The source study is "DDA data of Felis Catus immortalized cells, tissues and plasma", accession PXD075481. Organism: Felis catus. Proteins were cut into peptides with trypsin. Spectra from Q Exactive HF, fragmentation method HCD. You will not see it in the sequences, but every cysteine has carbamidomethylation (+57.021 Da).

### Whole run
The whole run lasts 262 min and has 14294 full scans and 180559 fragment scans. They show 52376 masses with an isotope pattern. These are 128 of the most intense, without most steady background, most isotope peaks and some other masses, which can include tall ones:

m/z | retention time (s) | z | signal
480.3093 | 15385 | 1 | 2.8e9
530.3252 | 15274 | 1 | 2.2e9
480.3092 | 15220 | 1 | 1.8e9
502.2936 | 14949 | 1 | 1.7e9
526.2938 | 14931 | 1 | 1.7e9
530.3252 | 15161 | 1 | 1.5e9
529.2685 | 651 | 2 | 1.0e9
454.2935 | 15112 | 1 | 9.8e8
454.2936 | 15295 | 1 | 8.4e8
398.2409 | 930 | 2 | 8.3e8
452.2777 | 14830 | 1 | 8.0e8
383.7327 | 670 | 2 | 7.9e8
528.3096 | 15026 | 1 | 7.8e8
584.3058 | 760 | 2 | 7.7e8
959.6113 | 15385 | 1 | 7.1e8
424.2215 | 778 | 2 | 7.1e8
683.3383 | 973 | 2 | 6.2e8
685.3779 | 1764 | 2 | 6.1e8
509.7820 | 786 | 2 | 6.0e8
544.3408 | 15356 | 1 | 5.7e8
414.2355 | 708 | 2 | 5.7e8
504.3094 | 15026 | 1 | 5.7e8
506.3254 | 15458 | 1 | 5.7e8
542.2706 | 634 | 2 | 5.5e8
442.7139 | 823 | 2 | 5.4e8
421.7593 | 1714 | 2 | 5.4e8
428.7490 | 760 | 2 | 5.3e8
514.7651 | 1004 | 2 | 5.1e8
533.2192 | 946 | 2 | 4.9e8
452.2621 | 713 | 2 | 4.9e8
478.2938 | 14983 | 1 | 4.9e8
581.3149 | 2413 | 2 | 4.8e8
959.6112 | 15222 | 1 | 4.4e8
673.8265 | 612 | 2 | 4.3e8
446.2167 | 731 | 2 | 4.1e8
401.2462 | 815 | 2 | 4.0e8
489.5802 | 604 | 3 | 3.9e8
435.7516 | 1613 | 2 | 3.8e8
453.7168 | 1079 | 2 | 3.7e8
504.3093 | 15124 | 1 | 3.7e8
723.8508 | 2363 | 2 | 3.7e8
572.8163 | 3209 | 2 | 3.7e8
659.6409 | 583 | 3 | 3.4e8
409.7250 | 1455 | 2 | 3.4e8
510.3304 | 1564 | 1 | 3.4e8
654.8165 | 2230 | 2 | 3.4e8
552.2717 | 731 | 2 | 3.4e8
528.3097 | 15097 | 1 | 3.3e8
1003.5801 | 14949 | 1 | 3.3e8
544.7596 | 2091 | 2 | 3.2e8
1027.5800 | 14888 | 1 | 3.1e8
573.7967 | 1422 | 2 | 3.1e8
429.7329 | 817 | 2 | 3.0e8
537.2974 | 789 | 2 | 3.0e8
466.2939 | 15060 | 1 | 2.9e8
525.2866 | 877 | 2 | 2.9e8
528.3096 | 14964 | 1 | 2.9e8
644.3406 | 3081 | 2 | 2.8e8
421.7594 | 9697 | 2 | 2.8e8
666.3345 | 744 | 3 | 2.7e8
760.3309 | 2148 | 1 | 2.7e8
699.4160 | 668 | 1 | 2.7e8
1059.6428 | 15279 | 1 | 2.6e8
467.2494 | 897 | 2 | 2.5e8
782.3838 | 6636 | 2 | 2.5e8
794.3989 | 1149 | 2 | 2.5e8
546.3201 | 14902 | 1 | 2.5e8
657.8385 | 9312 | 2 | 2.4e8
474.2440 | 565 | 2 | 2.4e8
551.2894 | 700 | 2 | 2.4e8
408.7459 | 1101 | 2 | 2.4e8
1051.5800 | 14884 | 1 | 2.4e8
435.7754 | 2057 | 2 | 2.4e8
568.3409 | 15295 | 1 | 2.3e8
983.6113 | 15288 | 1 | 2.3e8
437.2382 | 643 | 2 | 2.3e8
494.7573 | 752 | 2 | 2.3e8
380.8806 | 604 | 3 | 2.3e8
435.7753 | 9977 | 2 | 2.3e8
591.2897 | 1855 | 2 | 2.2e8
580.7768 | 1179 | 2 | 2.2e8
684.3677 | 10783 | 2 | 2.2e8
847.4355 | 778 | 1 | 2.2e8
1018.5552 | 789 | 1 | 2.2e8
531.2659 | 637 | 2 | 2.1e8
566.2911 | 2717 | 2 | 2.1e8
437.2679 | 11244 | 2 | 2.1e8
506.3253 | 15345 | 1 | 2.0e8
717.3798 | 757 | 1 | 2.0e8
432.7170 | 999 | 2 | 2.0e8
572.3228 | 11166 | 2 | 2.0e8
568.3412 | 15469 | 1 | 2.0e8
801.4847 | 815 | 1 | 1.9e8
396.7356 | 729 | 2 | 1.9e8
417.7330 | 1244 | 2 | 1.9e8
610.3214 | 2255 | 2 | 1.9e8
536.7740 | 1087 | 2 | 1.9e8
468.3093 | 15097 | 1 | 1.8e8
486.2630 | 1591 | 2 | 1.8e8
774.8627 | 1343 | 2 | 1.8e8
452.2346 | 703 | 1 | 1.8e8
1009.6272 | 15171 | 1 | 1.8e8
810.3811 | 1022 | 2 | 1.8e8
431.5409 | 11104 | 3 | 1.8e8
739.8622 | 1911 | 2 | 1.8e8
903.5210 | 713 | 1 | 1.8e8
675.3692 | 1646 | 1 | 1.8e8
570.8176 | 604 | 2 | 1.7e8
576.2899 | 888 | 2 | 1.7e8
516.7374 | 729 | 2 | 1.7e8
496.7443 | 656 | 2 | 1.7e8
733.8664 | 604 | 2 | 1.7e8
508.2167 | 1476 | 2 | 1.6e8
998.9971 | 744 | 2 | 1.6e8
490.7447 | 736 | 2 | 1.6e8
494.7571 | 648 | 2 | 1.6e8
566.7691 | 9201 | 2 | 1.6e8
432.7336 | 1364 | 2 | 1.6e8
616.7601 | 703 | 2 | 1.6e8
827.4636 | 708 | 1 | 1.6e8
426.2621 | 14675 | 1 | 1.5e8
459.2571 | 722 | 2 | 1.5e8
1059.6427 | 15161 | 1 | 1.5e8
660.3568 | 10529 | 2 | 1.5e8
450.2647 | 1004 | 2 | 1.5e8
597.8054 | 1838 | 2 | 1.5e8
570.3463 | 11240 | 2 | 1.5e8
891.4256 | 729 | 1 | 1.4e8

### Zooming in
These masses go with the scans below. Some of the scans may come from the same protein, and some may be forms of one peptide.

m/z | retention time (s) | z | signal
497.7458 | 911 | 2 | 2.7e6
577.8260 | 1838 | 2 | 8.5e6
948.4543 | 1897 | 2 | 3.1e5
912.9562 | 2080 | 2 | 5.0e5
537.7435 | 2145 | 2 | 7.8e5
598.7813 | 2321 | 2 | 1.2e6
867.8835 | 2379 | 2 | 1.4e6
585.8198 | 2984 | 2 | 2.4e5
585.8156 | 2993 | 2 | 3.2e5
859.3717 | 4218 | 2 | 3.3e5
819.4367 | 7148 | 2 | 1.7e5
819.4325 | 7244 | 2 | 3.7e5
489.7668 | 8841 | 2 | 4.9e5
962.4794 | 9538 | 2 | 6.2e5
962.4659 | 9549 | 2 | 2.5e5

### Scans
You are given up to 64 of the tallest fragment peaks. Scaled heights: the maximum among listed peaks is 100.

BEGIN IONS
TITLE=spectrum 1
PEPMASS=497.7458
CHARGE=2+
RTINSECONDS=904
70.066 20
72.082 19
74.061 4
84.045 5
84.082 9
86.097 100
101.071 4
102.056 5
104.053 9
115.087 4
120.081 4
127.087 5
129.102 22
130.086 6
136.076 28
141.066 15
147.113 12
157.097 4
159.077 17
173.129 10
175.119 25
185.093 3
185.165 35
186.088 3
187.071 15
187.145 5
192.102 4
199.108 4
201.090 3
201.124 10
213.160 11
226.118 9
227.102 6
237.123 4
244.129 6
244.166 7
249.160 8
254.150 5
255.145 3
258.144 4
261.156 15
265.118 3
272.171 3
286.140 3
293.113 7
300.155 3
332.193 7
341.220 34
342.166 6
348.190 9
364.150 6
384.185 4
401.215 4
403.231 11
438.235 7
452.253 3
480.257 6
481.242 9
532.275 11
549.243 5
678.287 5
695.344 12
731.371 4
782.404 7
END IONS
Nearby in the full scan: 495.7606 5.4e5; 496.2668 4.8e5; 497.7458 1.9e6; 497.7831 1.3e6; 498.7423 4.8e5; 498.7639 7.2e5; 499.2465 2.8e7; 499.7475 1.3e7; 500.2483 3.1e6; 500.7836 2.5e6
Peptide: ADLYEAANK [very high]
Assigned peaks: 84.045 is imm. E-H2O, 84.082 is imm. K-NH3, 86.097 is imm. L/I, 102.056 is imm. E, 129.102 is y_1-H2O, 130.086 is y_1-NH3, 136.076 is imm. Y, 147.113 is y_1, 159.077 is a_2, 187.071 is b_2, 244.129 is y_2-NH3, 261.156 is y_2, 300.155 is b_3, 332.193 is y_3, 364.150 is int YEA, 403.231 is y_4, 532.275 is y_5, 695.344 is y_6

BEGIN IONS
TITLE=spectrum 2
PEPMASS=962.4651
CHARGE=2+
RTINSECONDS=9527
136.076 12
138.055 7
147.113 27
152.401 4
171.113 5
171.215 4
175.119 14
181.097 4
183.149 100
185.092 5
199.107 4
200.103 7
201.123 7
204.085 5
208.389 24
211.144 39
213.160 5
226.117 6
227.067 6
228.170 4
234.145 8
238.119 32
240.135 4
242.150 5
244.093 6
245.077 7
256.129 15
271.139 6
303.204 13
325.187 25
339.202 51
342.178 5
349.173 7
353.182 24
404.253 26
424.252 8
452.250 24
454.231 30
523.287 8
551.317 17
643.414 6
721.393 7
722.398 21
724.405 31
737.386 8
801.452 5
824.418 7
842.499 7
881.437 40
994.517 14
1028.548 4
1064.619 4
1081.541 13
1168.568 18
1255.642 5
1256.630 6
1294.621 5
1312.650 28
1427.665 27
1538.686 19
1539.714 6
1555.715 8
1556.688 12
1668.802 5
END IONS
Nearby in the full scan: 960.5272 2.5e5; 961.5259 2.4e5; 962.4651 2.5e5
Peptide: GTPIQDGSSSLGSGEFTGVK [very high]
Assigned peaks: 147.113 is y_1, 228.170 is y_2-H2O, 238.119 is b_3-H2O, 256.129 is b_3, 303.204 is y_3, 339.202 is int PIQ, 404.253 is y_4, 454.231 is int PIQD, 551.317 is y_5, 737.386 is y_7, 824.418 is y_8, 881.437 is y_9, 994.517 is y_10, 1081.541 is y_11, 1168.568 is y_12, 1294.621 is y_14-H2O, 1312.650 is y_14, 1427.665 is y_15, 1538.686 is y_16-NH3, 1555.715 is y_16, 1668.802 is y_17

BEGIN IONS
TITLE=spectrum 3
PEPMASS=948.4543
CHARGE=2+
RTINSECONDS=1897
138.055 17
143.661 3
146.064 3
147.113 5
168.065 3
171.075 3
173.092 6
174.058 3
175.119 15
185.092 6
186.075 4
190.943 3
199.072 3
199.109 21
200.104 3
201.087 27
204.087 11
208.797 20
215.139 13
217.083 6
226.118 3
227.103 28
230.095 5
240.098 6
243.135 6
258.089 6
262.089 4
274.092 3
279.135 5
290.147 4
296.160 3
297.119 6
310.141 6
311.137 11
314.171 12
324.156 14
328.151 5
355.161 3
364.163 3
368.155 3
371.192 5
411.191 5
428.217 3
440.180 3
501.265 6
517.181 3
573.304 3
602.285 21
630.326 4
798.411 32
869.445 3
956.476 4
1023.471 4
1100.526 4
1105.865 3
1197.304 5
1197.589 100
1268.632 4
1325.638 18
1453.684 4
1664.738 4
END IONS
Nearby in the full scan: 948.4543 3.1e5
Peptide: AELEQGAPGSSAPAGPSVDR [very high]
Assigned peaks: 173.092 is a_2, 175.119 is y_1, 185.092 is int PS, 201.087 is b_2, 215.139 is int EL-CO, 226.118 is int GAP, 243.135 is int EL, 290.147 is y_2, 296.160 is b_3-H2O, 314.171 is b_3, 371.192 is int LEQ, 428.217 is int LEQG, 573.304 is y_5, 630.326 is y_6, 798.411 is y_8, 869.445 is y_9, 956.476 is y_10, 1100.526 is y_12, 1197.589 is y_13, 1268.632 is y_14, 1325.638 is y_15, 1453.684 is y_16

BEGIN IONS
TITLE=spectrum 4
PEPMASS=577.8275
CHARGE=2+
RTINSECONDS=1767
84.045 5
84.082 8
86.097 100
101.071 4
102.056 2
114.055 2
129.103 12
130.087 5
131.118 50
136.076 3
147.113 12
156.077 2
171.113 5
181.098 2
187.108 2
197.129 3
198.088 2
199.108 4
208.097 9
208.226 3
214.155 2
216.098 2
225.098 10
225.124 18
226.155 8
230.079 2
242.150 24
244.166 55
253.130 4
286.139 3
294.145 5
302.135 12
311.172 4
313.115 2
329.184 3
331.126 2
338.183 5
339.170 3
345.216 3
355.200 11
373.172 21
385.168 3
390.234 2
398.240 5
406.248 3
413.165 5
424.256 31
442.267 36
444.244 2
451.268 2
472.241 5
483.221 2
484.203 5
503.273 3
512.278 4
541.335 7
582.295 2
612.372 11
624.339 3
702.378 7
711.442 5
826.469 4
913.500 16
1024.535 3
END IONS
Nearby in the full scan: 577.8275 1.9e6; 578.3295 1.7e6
Peptide: LQSDVAVPTPK [very high]
Assigned peaks: 84.045 is imm. Q-NH3, 84.082 is imm. K-NH3, 86.097 is imm. L/I, 101.071 is imm. Q, 129.103 is y_1-H2O, 130.087 is y_1-NH3, 147.113 is y_1, 171.113 is int VA, 181.098 is int PT-H2O, 197.129 is int VP, 198.088 is int QS-H2O, 199.108 is int PT, 214.155 is a_2, 216.098 is int QS, 225.124 is b_2-NH3, 226.155 is y_2-H2O, 242.150 is b_2, 244.166 is y_2, 286.139 is int DVA, 302.135 is int SDV, 311.172 is b_3-H2O, 313.115 is int QSD-H2O, 329.184 is b_3, 331.126 is int QSD, 345.216 is y_3, 373.172 is int SDVA, 424.256 is y_4-H2O, 442.267 is y_4, 512.278 is y_10-H2O^2+, 541.335 is y_5, 612.372 is y_6, 711.442 is y_7, 826.469 is y_8, 913.500 is y_9, 1024.535 is y_10-NH3

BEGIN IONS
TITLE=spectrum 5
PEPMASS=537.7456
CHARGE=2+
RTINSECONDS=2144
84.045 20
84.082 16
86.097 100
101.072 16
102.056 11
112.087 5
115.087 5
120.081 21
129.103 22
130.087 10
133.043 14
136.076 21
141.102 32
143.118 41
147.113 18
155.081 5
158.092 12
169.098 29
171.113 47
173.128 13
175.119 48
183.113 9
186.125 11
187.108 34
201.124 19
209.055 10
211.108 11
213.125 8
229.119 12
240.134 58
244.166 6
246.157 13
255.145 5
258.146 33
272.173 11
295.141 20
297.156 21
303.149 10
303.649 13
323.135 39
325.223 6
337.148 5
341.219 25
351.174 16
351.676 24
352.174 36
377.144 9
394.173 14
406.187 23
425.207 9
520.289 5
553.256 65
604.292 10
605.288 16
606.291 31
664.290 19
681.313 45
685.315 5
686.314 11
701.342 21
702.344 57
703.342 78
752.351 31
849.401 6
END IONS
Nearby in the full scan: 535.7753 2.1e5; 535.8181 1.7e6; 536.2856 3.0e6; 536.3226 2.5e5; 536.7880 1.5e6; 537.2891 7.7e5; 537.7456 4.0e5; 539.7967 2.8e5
Peptide: [-17.0265]-QNPAQFCAR [very high]
Assigned peaks: 84.045 is a_1, 101.072 is imm. Q, 112.087 is imm. R-NH3, 120.081 is imm. F, 133.043 is imm. C(cam), 158.092 is y_1-NH3, 175.119 is y_1, 209.055 is b_2-NH3, 246.157 is y_2, 295.141 is a_3, 297.156 is int PAQ, 323.135 is b_3, 377.144 is b_4-NH3, 394.173 is b_4, 406.187 is y_3, 425.207 is y_7^2+, 553.256 is y_4, 664.290 is y_5-NH3, 681.313 is y_5, 752.351 is y_6, 849.401 is y_7

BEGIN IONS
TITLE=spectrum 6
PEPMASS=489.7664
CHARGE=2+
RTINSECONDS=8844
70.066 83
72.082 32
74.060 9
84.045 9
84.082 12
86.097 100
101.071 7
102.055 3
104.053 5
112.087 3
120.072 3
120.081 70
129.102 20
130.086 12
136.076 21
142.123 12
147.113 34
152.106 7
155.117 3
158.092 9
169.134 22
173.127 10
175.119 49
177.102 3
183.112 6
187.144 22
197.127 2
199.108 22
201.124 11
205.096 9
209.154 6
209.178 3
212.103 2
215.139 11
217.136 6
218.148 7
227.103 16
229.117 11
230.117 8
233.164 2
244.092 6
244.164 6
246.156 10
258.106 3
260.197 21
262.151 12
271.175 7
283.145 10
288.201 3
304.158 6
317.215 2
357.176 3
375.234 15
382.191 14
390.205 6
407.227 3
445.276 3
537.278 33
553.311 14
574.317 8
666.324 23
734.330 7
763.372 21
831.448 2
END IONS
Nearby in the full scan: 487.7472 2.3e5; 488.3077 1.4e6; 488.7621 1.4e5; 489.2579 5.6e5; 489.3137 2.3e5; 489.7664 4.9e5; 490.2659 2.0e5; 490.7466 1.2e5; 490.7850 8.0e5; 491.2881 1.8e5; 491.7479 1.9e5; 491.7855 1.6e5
Peptide: FGTVEGAVAK [very high]
Assigned peaks: 72.082 is imm. V, 74.060 is imm. T, 84.045 is imm. E-H2O, 84.082 is imm. K-NH3, 102.055 is imm. E, 120.081 is imm. F, 129.102 is y_1-H2O, 130.086 is y_1-NH3, 147.113 is y_1, 177.102 is a_2, 201.124 is y_2-NH3, 205.096 is b_2, 218.148 is y_2, 258.106 is int EGA, 317.215 is y_3, 357.176 is int VEGA, 407.227 is y_9-H2O^2+, 445.276 is y_5, 574.317 is y_6, 831.448 is y_9

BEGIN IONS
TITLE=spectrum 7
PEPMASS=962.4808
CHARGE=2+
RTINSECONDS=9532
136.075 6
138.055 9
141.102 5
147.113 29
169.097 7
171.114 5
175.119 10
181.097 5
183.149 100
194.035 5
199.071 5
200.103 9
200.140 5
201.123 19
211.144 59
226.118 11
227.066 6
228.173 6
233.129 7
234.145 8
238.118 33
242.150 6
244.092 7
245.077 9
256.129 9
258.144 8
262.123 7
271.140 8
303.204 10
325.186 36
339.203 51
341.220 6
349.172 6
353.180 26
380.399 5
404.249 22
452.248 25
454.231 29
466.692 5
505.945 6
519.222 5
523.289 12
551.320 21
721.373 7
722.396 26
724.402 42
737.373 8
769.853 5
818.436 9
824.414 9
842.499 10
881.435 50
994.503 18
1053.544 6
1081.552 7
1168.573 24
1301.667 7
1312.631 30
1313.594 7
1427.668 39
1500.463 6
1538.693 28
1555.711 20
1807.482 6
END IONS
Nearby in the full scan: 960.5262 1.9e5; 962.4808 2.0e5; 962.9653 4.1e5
The same precursor as scan 2 and at about the same time. The peaks in common include that scan's y_8, y_9, y_10, y_11, y_12, y_14, y_15 and y_16.
Peptide: GTPIQDGSSSLGSGEFTGVK [very high]
Assigned peaks: 147.113 is y_1, 238.118 is b_3-H2O, 256.129 is b_3, 258.144 is int SLG, 303.204 is y_3, 339.203 is int PIQ, 404.249 is y_4, 454.231 is int PIQD, 551.320 is y_5, 737.373 is y_7, 769.853 is y_16-NH3^2+, 824.414 is y_8, 881.435 is y_9, 994.503 is y_10, 1081.552 is y_11, 1168.573 is y_12, 1312.631 is y_14, 1427.668 is y_15, 1538.693 is y_16-NH3, 1555.711 is y_16

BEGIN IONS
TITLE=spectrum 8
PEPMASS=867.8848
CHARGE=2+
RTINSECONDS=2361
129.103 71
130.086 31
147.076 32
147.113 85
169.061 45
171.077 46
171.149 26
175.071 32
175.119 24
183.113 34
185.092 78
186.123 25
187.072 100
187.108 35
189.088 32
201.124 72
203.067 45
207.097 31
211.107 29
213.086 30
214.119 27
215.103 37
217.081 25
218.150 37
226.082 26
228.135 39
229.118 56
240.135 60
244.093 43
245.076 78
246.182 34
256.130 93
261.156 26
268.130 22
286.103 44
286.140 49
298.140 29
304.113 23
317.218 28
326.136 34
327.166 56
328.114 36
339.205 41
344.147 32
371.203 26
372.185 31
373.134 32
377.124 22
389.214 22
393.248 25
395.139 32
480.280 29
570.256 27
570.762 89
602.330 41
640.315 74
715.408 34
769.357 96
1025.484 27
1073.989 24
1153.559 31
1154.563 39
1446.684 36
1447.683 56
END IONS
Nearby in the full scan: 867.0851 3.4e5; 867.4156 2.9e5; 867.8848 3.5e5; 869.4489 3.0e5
Peptide: QDLDSEEEEEDVVAK [high]
Assigned peaks: 129.103 is y_1-H2O, 130.086 is y_1-NH3, 147.113 is y_1, 201.124 is y_2-NH3, 218.150 is y_2, 226.082 is b_2-H2O, 244.093 is b_2, 317.218 is y_3

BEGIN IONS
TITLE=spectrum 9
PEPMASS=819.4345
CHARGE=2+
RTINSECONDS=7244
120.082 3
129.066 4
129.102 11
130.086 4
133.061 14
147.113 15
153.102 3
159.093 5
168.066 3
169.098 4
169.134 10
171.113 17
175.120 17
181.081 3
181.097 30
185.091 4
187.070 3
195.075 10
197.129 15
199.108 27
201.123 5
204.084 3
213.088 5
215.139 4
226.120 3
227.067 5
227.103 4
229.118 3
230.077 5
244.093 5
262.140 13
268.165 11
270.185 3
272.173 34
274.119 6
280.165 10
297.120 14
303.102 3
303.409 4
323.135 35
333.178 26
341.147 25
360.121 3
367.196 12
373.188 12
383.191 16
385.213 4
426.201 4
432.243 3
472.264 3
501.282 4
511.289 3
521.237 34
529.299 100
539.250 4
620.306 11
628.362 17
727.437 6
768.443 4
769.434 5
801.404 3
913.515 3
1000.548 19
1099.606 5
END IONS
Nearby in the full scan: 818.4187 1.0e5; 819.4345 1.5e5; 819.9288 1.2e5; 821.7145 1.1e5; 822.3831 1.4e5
Peptide: [-17.0265]-QTQPTVSWVVPVADK [very high]
Assigned peaks: 129.102 is y_1-H2O, 130.086 is y_1-NH3, 147.113 is y_1, 159.093 is imm. W, 169.134 is int VP-CO, 171.113 is int VA, 181.097 is int PT-H2O, 185.091 is a_2, 187.070 is int AD, 195.075 is b_2-H2O, 197.129 is int VP, 199.108 is int PT, 201.123 is int TV, 213.088 is b_2, 226.120 is int QP, 262.140 is y_2, 268.165 is int PVA, 274.119 is int SW, 323.135 is b_3-H2O, 333.178 is y_3, 341.147 is b_3, 373.188 is int VSW, 383.191 is int PVAD, 432.243 is y_4, 511.289 is y_5-H2O, 521.237 is b_5-H2O, 529.299 is y_5, 539.250 is b_5, 620.306 is b_6-H2O, 628.362 is y_6, 727.437 is y_7, 913.515 is y_8, 1000.548 is y_9, 1099.606 is y_10

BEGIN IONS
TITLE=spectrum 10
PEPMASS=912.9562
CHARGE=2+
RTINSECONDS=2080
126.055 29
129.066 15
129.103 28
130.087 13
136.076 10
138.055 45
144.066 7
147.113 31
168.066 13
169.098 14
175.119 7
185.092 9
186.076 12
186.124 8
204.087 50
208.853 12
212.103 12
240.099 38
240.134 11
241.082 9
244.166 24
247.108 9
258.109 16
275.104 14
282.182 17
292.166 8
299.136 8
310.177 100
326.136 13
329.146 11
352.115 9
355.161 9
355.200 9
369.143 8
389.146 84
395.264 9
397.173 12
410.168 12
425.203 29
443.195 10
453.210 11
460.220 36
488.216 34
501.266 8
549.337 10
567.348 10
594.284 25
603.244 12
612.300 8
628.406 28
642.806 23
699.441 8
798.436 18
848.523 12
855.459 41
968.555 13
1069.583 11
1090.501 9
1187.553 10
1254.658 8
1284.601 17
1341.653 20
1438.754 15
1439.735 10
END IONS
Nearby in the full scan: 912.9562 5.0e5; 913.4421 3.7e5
Peptide: EQEPSGGATLGPTVQEPK [very high]
Assigned peaks: 129.103 is y_1-H2O, 130.087 is y_1-NH3, 147.113 is y_1, 240.099 is b_2-H2O, 241.082 is b_2-NH3, 244.166 is y_2, 258.109 is b_2, 299.136 is int PSGG, 355.161 is int QEP, 355.200 is y_3-H2O, 369.143 is b_3-H2O, 501.266 is y_4, 798.436 is y_7, 855.459 is y_8, 1069.583 is y_10, 1254.658 is y_13, 1438.754 is y_15

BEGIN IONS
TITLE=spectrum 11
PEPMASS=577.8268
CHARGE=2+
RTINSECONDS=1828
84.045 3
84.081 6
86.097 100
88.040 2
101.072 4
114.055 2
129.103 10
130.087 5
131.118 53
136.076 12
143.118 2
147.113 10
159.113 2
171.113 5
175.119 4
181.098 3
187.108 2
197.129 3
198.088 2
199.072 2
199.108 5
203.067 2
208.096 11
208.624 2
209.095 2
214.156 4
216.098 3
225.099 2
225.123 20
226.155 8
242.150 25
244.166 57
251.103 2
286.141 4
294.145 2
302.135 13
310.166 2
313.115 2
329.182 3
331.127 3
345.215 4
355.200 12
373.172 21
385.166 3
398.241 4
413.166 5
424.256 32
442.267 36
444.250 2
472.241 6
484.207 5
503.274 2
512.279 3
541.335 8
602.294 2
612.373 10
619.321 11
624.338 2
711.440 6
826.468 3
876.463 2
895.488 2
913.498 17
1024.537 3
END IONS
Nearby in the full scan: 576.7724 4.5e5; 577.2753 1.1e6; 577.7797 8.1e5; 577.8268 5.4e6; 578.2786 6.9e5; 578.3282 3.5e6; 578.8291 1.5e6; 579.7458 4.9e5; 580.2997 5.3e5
The same precursor as scan 4. The peaks in common include that scan's y_2, y_3, y_4, y_5, y_6, y_7, y_8 and y_9.
Peptide: LQSDVAVPTPK [very high]
Assigned peaks: 84.045 is imm. Q-NH3, 84.081 is imm. K-NH3, 86.097 is imm. L/I, 88.040 is imm. D, 101.072 is imm. Q, 129.103 is y_1-H2O, 130.087 is y_1-NH3, 143.118 is int VA-CO, 147.113 is y_1, 171.113 is int VA, 181.098 is int PT-H2O, 197.129 is int VP, 198.088 is int QS-H2O, 199.108 is int PT, 203.067 is int SD, 214.156 is a_2, 216.098 is int QS, 225.123 is b_2-NH3, 226.155 is y_2-H2O, 242.150 is b_2, 244.166 is y_2, 286.141 is int DVA, 302.135 is int SDV, 313.115 is int QSD-H2O, 329.182 is b_3, 331.127 is int QSD, 345.215 is y_3, 373.172 is int SDVA, 424.256 is y_4-H2O, 442.267 is y_4, 512.279 is y_10-H2O^2+, 541.335 is y_5, 612.373 is y_6, 711.440 is y_7, 826.468 is y_8, 895.488 is y_9-H2O, 913.498 is y_9, 1024.537 is y_10-NH3

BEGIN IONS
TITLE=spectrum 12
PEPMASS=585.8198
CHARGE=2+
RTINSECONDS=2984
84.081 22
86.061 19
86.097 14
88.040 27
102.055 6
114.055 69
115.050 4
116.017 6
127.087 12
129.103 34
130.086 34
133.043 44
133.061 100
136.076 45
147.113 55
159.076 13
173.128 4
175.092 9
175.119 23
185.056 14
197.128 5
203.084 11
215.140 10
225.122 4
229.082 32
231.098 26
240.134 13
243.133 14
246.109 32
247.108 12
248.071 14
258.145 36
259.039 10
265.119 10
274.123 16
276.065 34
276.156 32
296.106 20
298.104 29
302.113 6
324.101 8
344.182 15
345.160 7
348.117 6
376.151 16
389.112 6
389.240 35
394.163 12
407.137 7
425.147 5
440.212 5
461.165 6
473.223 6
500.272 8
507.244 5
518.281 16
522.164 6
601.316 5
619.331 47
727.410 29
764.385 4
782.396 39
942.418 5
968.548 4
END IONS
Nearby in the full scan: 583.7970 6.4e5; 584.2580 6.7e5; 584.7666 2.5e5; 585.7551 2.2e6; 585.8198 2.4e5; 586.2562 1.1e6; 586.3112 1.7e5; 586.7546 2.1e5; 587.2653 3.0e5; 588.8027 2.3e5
Peptide: AMAAVPQDVIR [moderate] or PNLNITEEIK [very low]
More than one peptide fits the precursor and some of the fragments.
Assigned peaks under the best match: 86.097 is imm. L/I, 88.040 is imm. D, 175.092 is a_2, 175.119 is y_1, 203.084 is b_2, 274.123 is b_3, 345.160 is b_4, 727.410 is y_6, 968.548 is y_9

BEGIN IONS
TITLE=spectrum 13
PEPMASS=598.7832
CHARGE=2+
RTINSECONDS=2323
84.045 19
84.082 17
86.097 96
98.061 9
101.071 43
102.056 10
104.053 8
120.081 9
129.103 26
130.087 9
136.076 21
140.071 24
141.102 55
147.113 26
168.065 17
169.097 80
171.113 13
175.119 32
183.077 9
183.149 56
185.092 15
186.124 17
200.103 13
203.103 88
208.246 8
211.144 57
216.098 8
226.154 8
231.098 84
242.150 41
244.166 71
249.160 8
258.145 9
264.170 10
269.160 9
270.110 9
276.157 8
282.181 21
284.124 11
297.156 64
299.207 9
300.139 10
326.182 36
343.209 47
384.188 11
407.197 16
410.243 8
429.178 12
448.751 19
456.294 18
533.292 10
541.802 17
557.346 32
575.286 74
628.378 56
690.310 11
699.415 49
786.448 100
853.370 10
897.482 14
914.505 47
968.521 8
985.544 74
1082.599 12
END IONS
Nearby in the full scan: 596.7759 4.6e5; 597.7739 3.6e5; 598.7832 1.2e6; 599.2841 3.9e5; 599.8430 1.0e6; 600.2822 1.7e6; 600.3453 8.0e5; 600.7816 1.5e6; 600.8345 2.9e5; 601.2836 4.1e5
Peptide: TELYDPAMEK [very high]
Assigned peaks: 84.045 is imm. E-H2O, 84.082 is imm. K-NH3, 86.097 is imm. L/I, 102.056 is imm. E, 104.053 is imm. M, 129.103 is y_1-H2O, 130.087 is y_1-NH3, 136.076 is imm. Y, 147.113 is y_1, 203.103 is a_2, 231.098 is b_2, 258.145 is y_2-H2O, 276.157 is y_2, 284.124 is int DPA, 300.139 is int PAM, 407.197 is y_3, 429.178 is int PAME, 575.286 is y_5, 690.310 is y_6, 853.370 is y_7

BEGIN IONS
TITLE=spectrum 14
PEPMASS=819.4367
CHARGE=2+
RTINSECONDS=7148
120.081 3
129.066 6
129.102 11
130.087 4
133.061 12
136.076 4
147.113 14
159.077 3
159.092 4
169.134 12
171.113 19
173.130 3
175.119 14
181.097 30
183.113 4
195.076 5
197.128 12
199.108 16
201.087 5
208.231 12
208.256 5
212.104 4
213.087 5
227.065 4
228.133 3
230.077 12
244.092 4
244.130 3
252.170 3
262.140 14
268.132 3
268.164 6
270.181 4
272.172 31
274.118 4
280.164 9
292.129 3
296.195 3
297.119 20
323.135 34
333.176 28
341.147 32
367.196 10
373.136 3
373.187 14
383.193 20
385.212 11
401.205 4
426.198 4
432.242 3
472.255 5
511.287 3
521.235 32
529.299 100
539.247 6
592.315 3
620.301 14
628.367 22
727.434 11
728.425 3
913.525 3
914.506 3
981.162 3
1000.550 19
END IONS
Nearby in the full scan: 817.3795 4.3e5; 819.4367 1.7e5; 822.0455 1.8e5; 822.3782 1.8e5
Same precursor as scan 9, but 2 min earlier. Recurring here: that scan's y_2, y_3, y_4, y_5, y_6, y_7, y_8 and y_9.
Peptide: [-17.0265]-QTQPTVSWVVPVADK [very high]
Assigned peaks: 129.102 is y_1-H2O, 130.087 is y_1-NH3, 147.113 is y_1, 159.092 is imm. W, 169.134 is int VP-CO, 171.113 is int VA, 181.097 is int PT-H2O, 195.076 is b_2-H2O, 197.128 is int VP, 199.108 is int PT, 213.087 is b_2, 244.130 is y_2-H2O, 262.140 is y_2, 268.164 is int PVA, 274.118 is int SW, 296.195 is int VVP, 323.135 is b_3-H2O, 333.176 is y_3, 341.147 is b_3, 373.187 is int VSW, 383.193 is int PVAD, 385.212 is int PTVS, 432.242 is y_4, 472.255 is int VSWV, 511.287 is y_5-H2O, 521.235 is b_5-H2O, 529.299 is y_5, 539.247 is b_5, 592.315 is y_11-NH3^2+, 620.301 is b_6-H2O, 628.367 is y_6, 727.434 is y_7, 913.525 is y_8, 1000.550 is y_9

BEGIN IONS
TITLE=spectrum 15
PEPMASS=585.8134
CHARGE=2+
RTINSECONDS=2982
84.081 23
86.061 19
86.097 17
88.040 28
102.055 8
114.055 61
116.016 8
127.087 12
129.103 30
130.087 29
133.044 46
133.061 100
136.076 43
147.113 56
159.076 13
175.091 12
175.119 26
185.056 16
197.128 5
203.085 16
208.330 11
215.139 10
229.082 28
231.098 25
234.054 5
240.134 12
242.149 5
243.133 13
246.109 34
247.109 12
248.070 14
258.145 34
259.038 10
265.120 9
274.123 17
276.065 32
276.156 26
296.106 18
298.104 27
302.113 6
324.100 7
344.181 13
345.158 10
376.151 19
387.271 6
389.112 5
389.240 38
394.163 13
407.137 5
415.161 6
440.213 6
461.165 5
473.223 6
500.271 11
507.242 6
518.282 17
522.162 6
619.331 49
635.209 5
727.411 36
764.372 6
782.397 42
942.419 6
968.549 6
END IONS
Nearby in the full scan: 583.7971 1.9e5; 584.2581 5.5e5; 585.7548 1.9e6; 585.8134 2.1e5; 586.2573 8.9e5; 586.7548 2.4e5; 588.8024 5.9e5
Peptide: AMAAVPQDVIR [high]
Assigned peaks: 86.097 is imm. L/I, 88.040 is imm. D, 175.091 is a_2, 175.119 is y_1, 203.085 is b_2, 274.123 is b_3, 345.158 is b_4, 387.271 is y_3, 727.411 is y_6, 968.549 is y_9

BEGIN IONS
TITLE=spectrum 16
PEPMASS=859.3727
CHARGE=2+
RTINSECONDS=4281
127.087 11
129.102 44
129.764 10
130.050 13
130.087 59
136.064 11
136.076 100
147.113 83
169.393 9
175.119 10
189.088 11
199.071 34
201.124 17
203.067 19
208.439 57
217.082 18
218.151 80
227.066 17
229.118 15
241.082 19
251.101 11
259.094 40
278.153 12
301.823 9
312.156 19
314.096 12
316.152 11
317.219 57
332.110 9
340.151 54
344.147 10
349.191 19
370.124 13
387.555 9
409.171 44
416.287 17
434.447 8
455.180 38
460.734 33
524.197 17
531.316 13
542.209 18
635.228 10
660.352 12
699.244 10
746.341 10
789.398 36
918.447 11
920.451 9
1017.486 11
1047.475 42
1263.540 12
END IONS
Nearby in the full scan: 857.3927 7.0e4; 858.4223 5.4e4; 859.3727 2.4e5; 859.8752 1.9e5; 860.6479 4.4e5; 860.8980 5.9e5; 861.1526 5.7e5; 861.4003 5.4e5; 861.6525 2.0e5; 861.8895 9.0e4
Relative to scan 8, this peptide measures about 17.02 Da lighter. Shared peaks include that scan's y_1, y_2 and y_3. Shifted by that mass: that scan's b_2 to 227.066.
Peptide: [-17.0265]-QDLDSEEEEEDVVAK [very high]
Assigned peaks: 129.102 is y_1-H2O, 130.087 is y_1-NH3, 147.113 is y_1, 189.088 is int SE-CO, 199.071 is a_2, 201.124 is y_2-NH3, 203.067 is int DS, 217.082 is int SE, 218.151 is y_2, 227.066 is b_2, 229.118 is int DL, 241.082 is int EE-H2O, 259.094 is int EE, 312.156 is a_3, 316.152 is int LDS, 317.219 is y_3, 332.110 is int DSE, 340.151 is b_3, 344.147 is int DLD, 416.287 is y_4, 455.180 is b_4, 524.197 is b_5-H2O, 531.316 is y_5, 542.209 is b_5, 660.352 is y_6, 746.341 is y_13^2+, 789.398 is y_7, 918.447 is y_8, 1047.475 is y_9

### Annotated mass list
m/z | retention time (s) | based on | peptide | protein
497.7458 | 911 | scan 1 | ADLYEAANK | PTGES2
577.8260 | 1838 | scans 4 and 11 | LQSDVAVPTPK | CRYZ
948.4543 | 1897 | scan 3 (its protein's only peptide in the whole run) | AELEQGAPGSSAPAGPSVDR | OGFR (rests on one peptide)
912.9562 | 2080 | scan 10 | EQEPSGGATLGPTVQEPK | TMX3
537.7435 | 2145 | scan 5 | [-17.0265]-QNPAQFCAR | RETREG2
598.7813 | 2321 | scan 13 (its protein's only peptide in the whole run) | TELYDPAMEK | GOLD domain-containing protein (A0ABI7ZJ41) (rests on one peptide)
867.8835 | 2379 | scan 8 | QDLDSEEEEEDVVAK | RETREG2
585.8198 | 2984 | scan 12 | AMAAVPQDVIR (uncertain) | NCLN, if the peptide is right
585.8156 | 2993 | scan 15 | AMAAVPQDVIR | NCLN
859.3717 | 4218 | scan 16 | [-17.0265]-QDLDSEEEEEDVVAK | RETREG2
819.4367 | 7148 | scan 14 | [-17.0265]-QTQPTVSWVVPVADK | EPS15L1
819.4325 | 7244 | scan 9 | [-17.0265]-QTQPTVSWVVPVADK | EPS15L1
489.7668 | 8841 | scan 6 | FGTVEGAVAK | PTGES2
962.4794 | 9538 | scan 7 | GTPIQDGSSSLGSGEFTGVK | EPS15L1
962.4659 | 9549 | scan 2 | GTPIQDGSSSLGSGEFTGVK | EPS15L1

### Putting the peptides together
- Scans 1 and 6: 2 peptides of Prostaglandin E synthase 2 (PTGES2, A0ABI7YMA4). These scans cover residues 267-276 and 302-310 of its 372 residues.
- Scans 2, 7, 9 and 14: 2 peptides of Epidermal growth factor receptor pathway substrate 15 like 1 (EPS15L1, A0ABI8AP85). These scans cover residues 340-354 and 443-462 of its 1004 residues.
- Scans 5, 8 and 16: 2 peptides of RETREG1-3/ARL6IP-like N-terminal reticulon-homology domain-containing protein (RETREG2, A0ABI7ZYL5). These scans cover residues 181-189 and 381-395 of its 546 residues.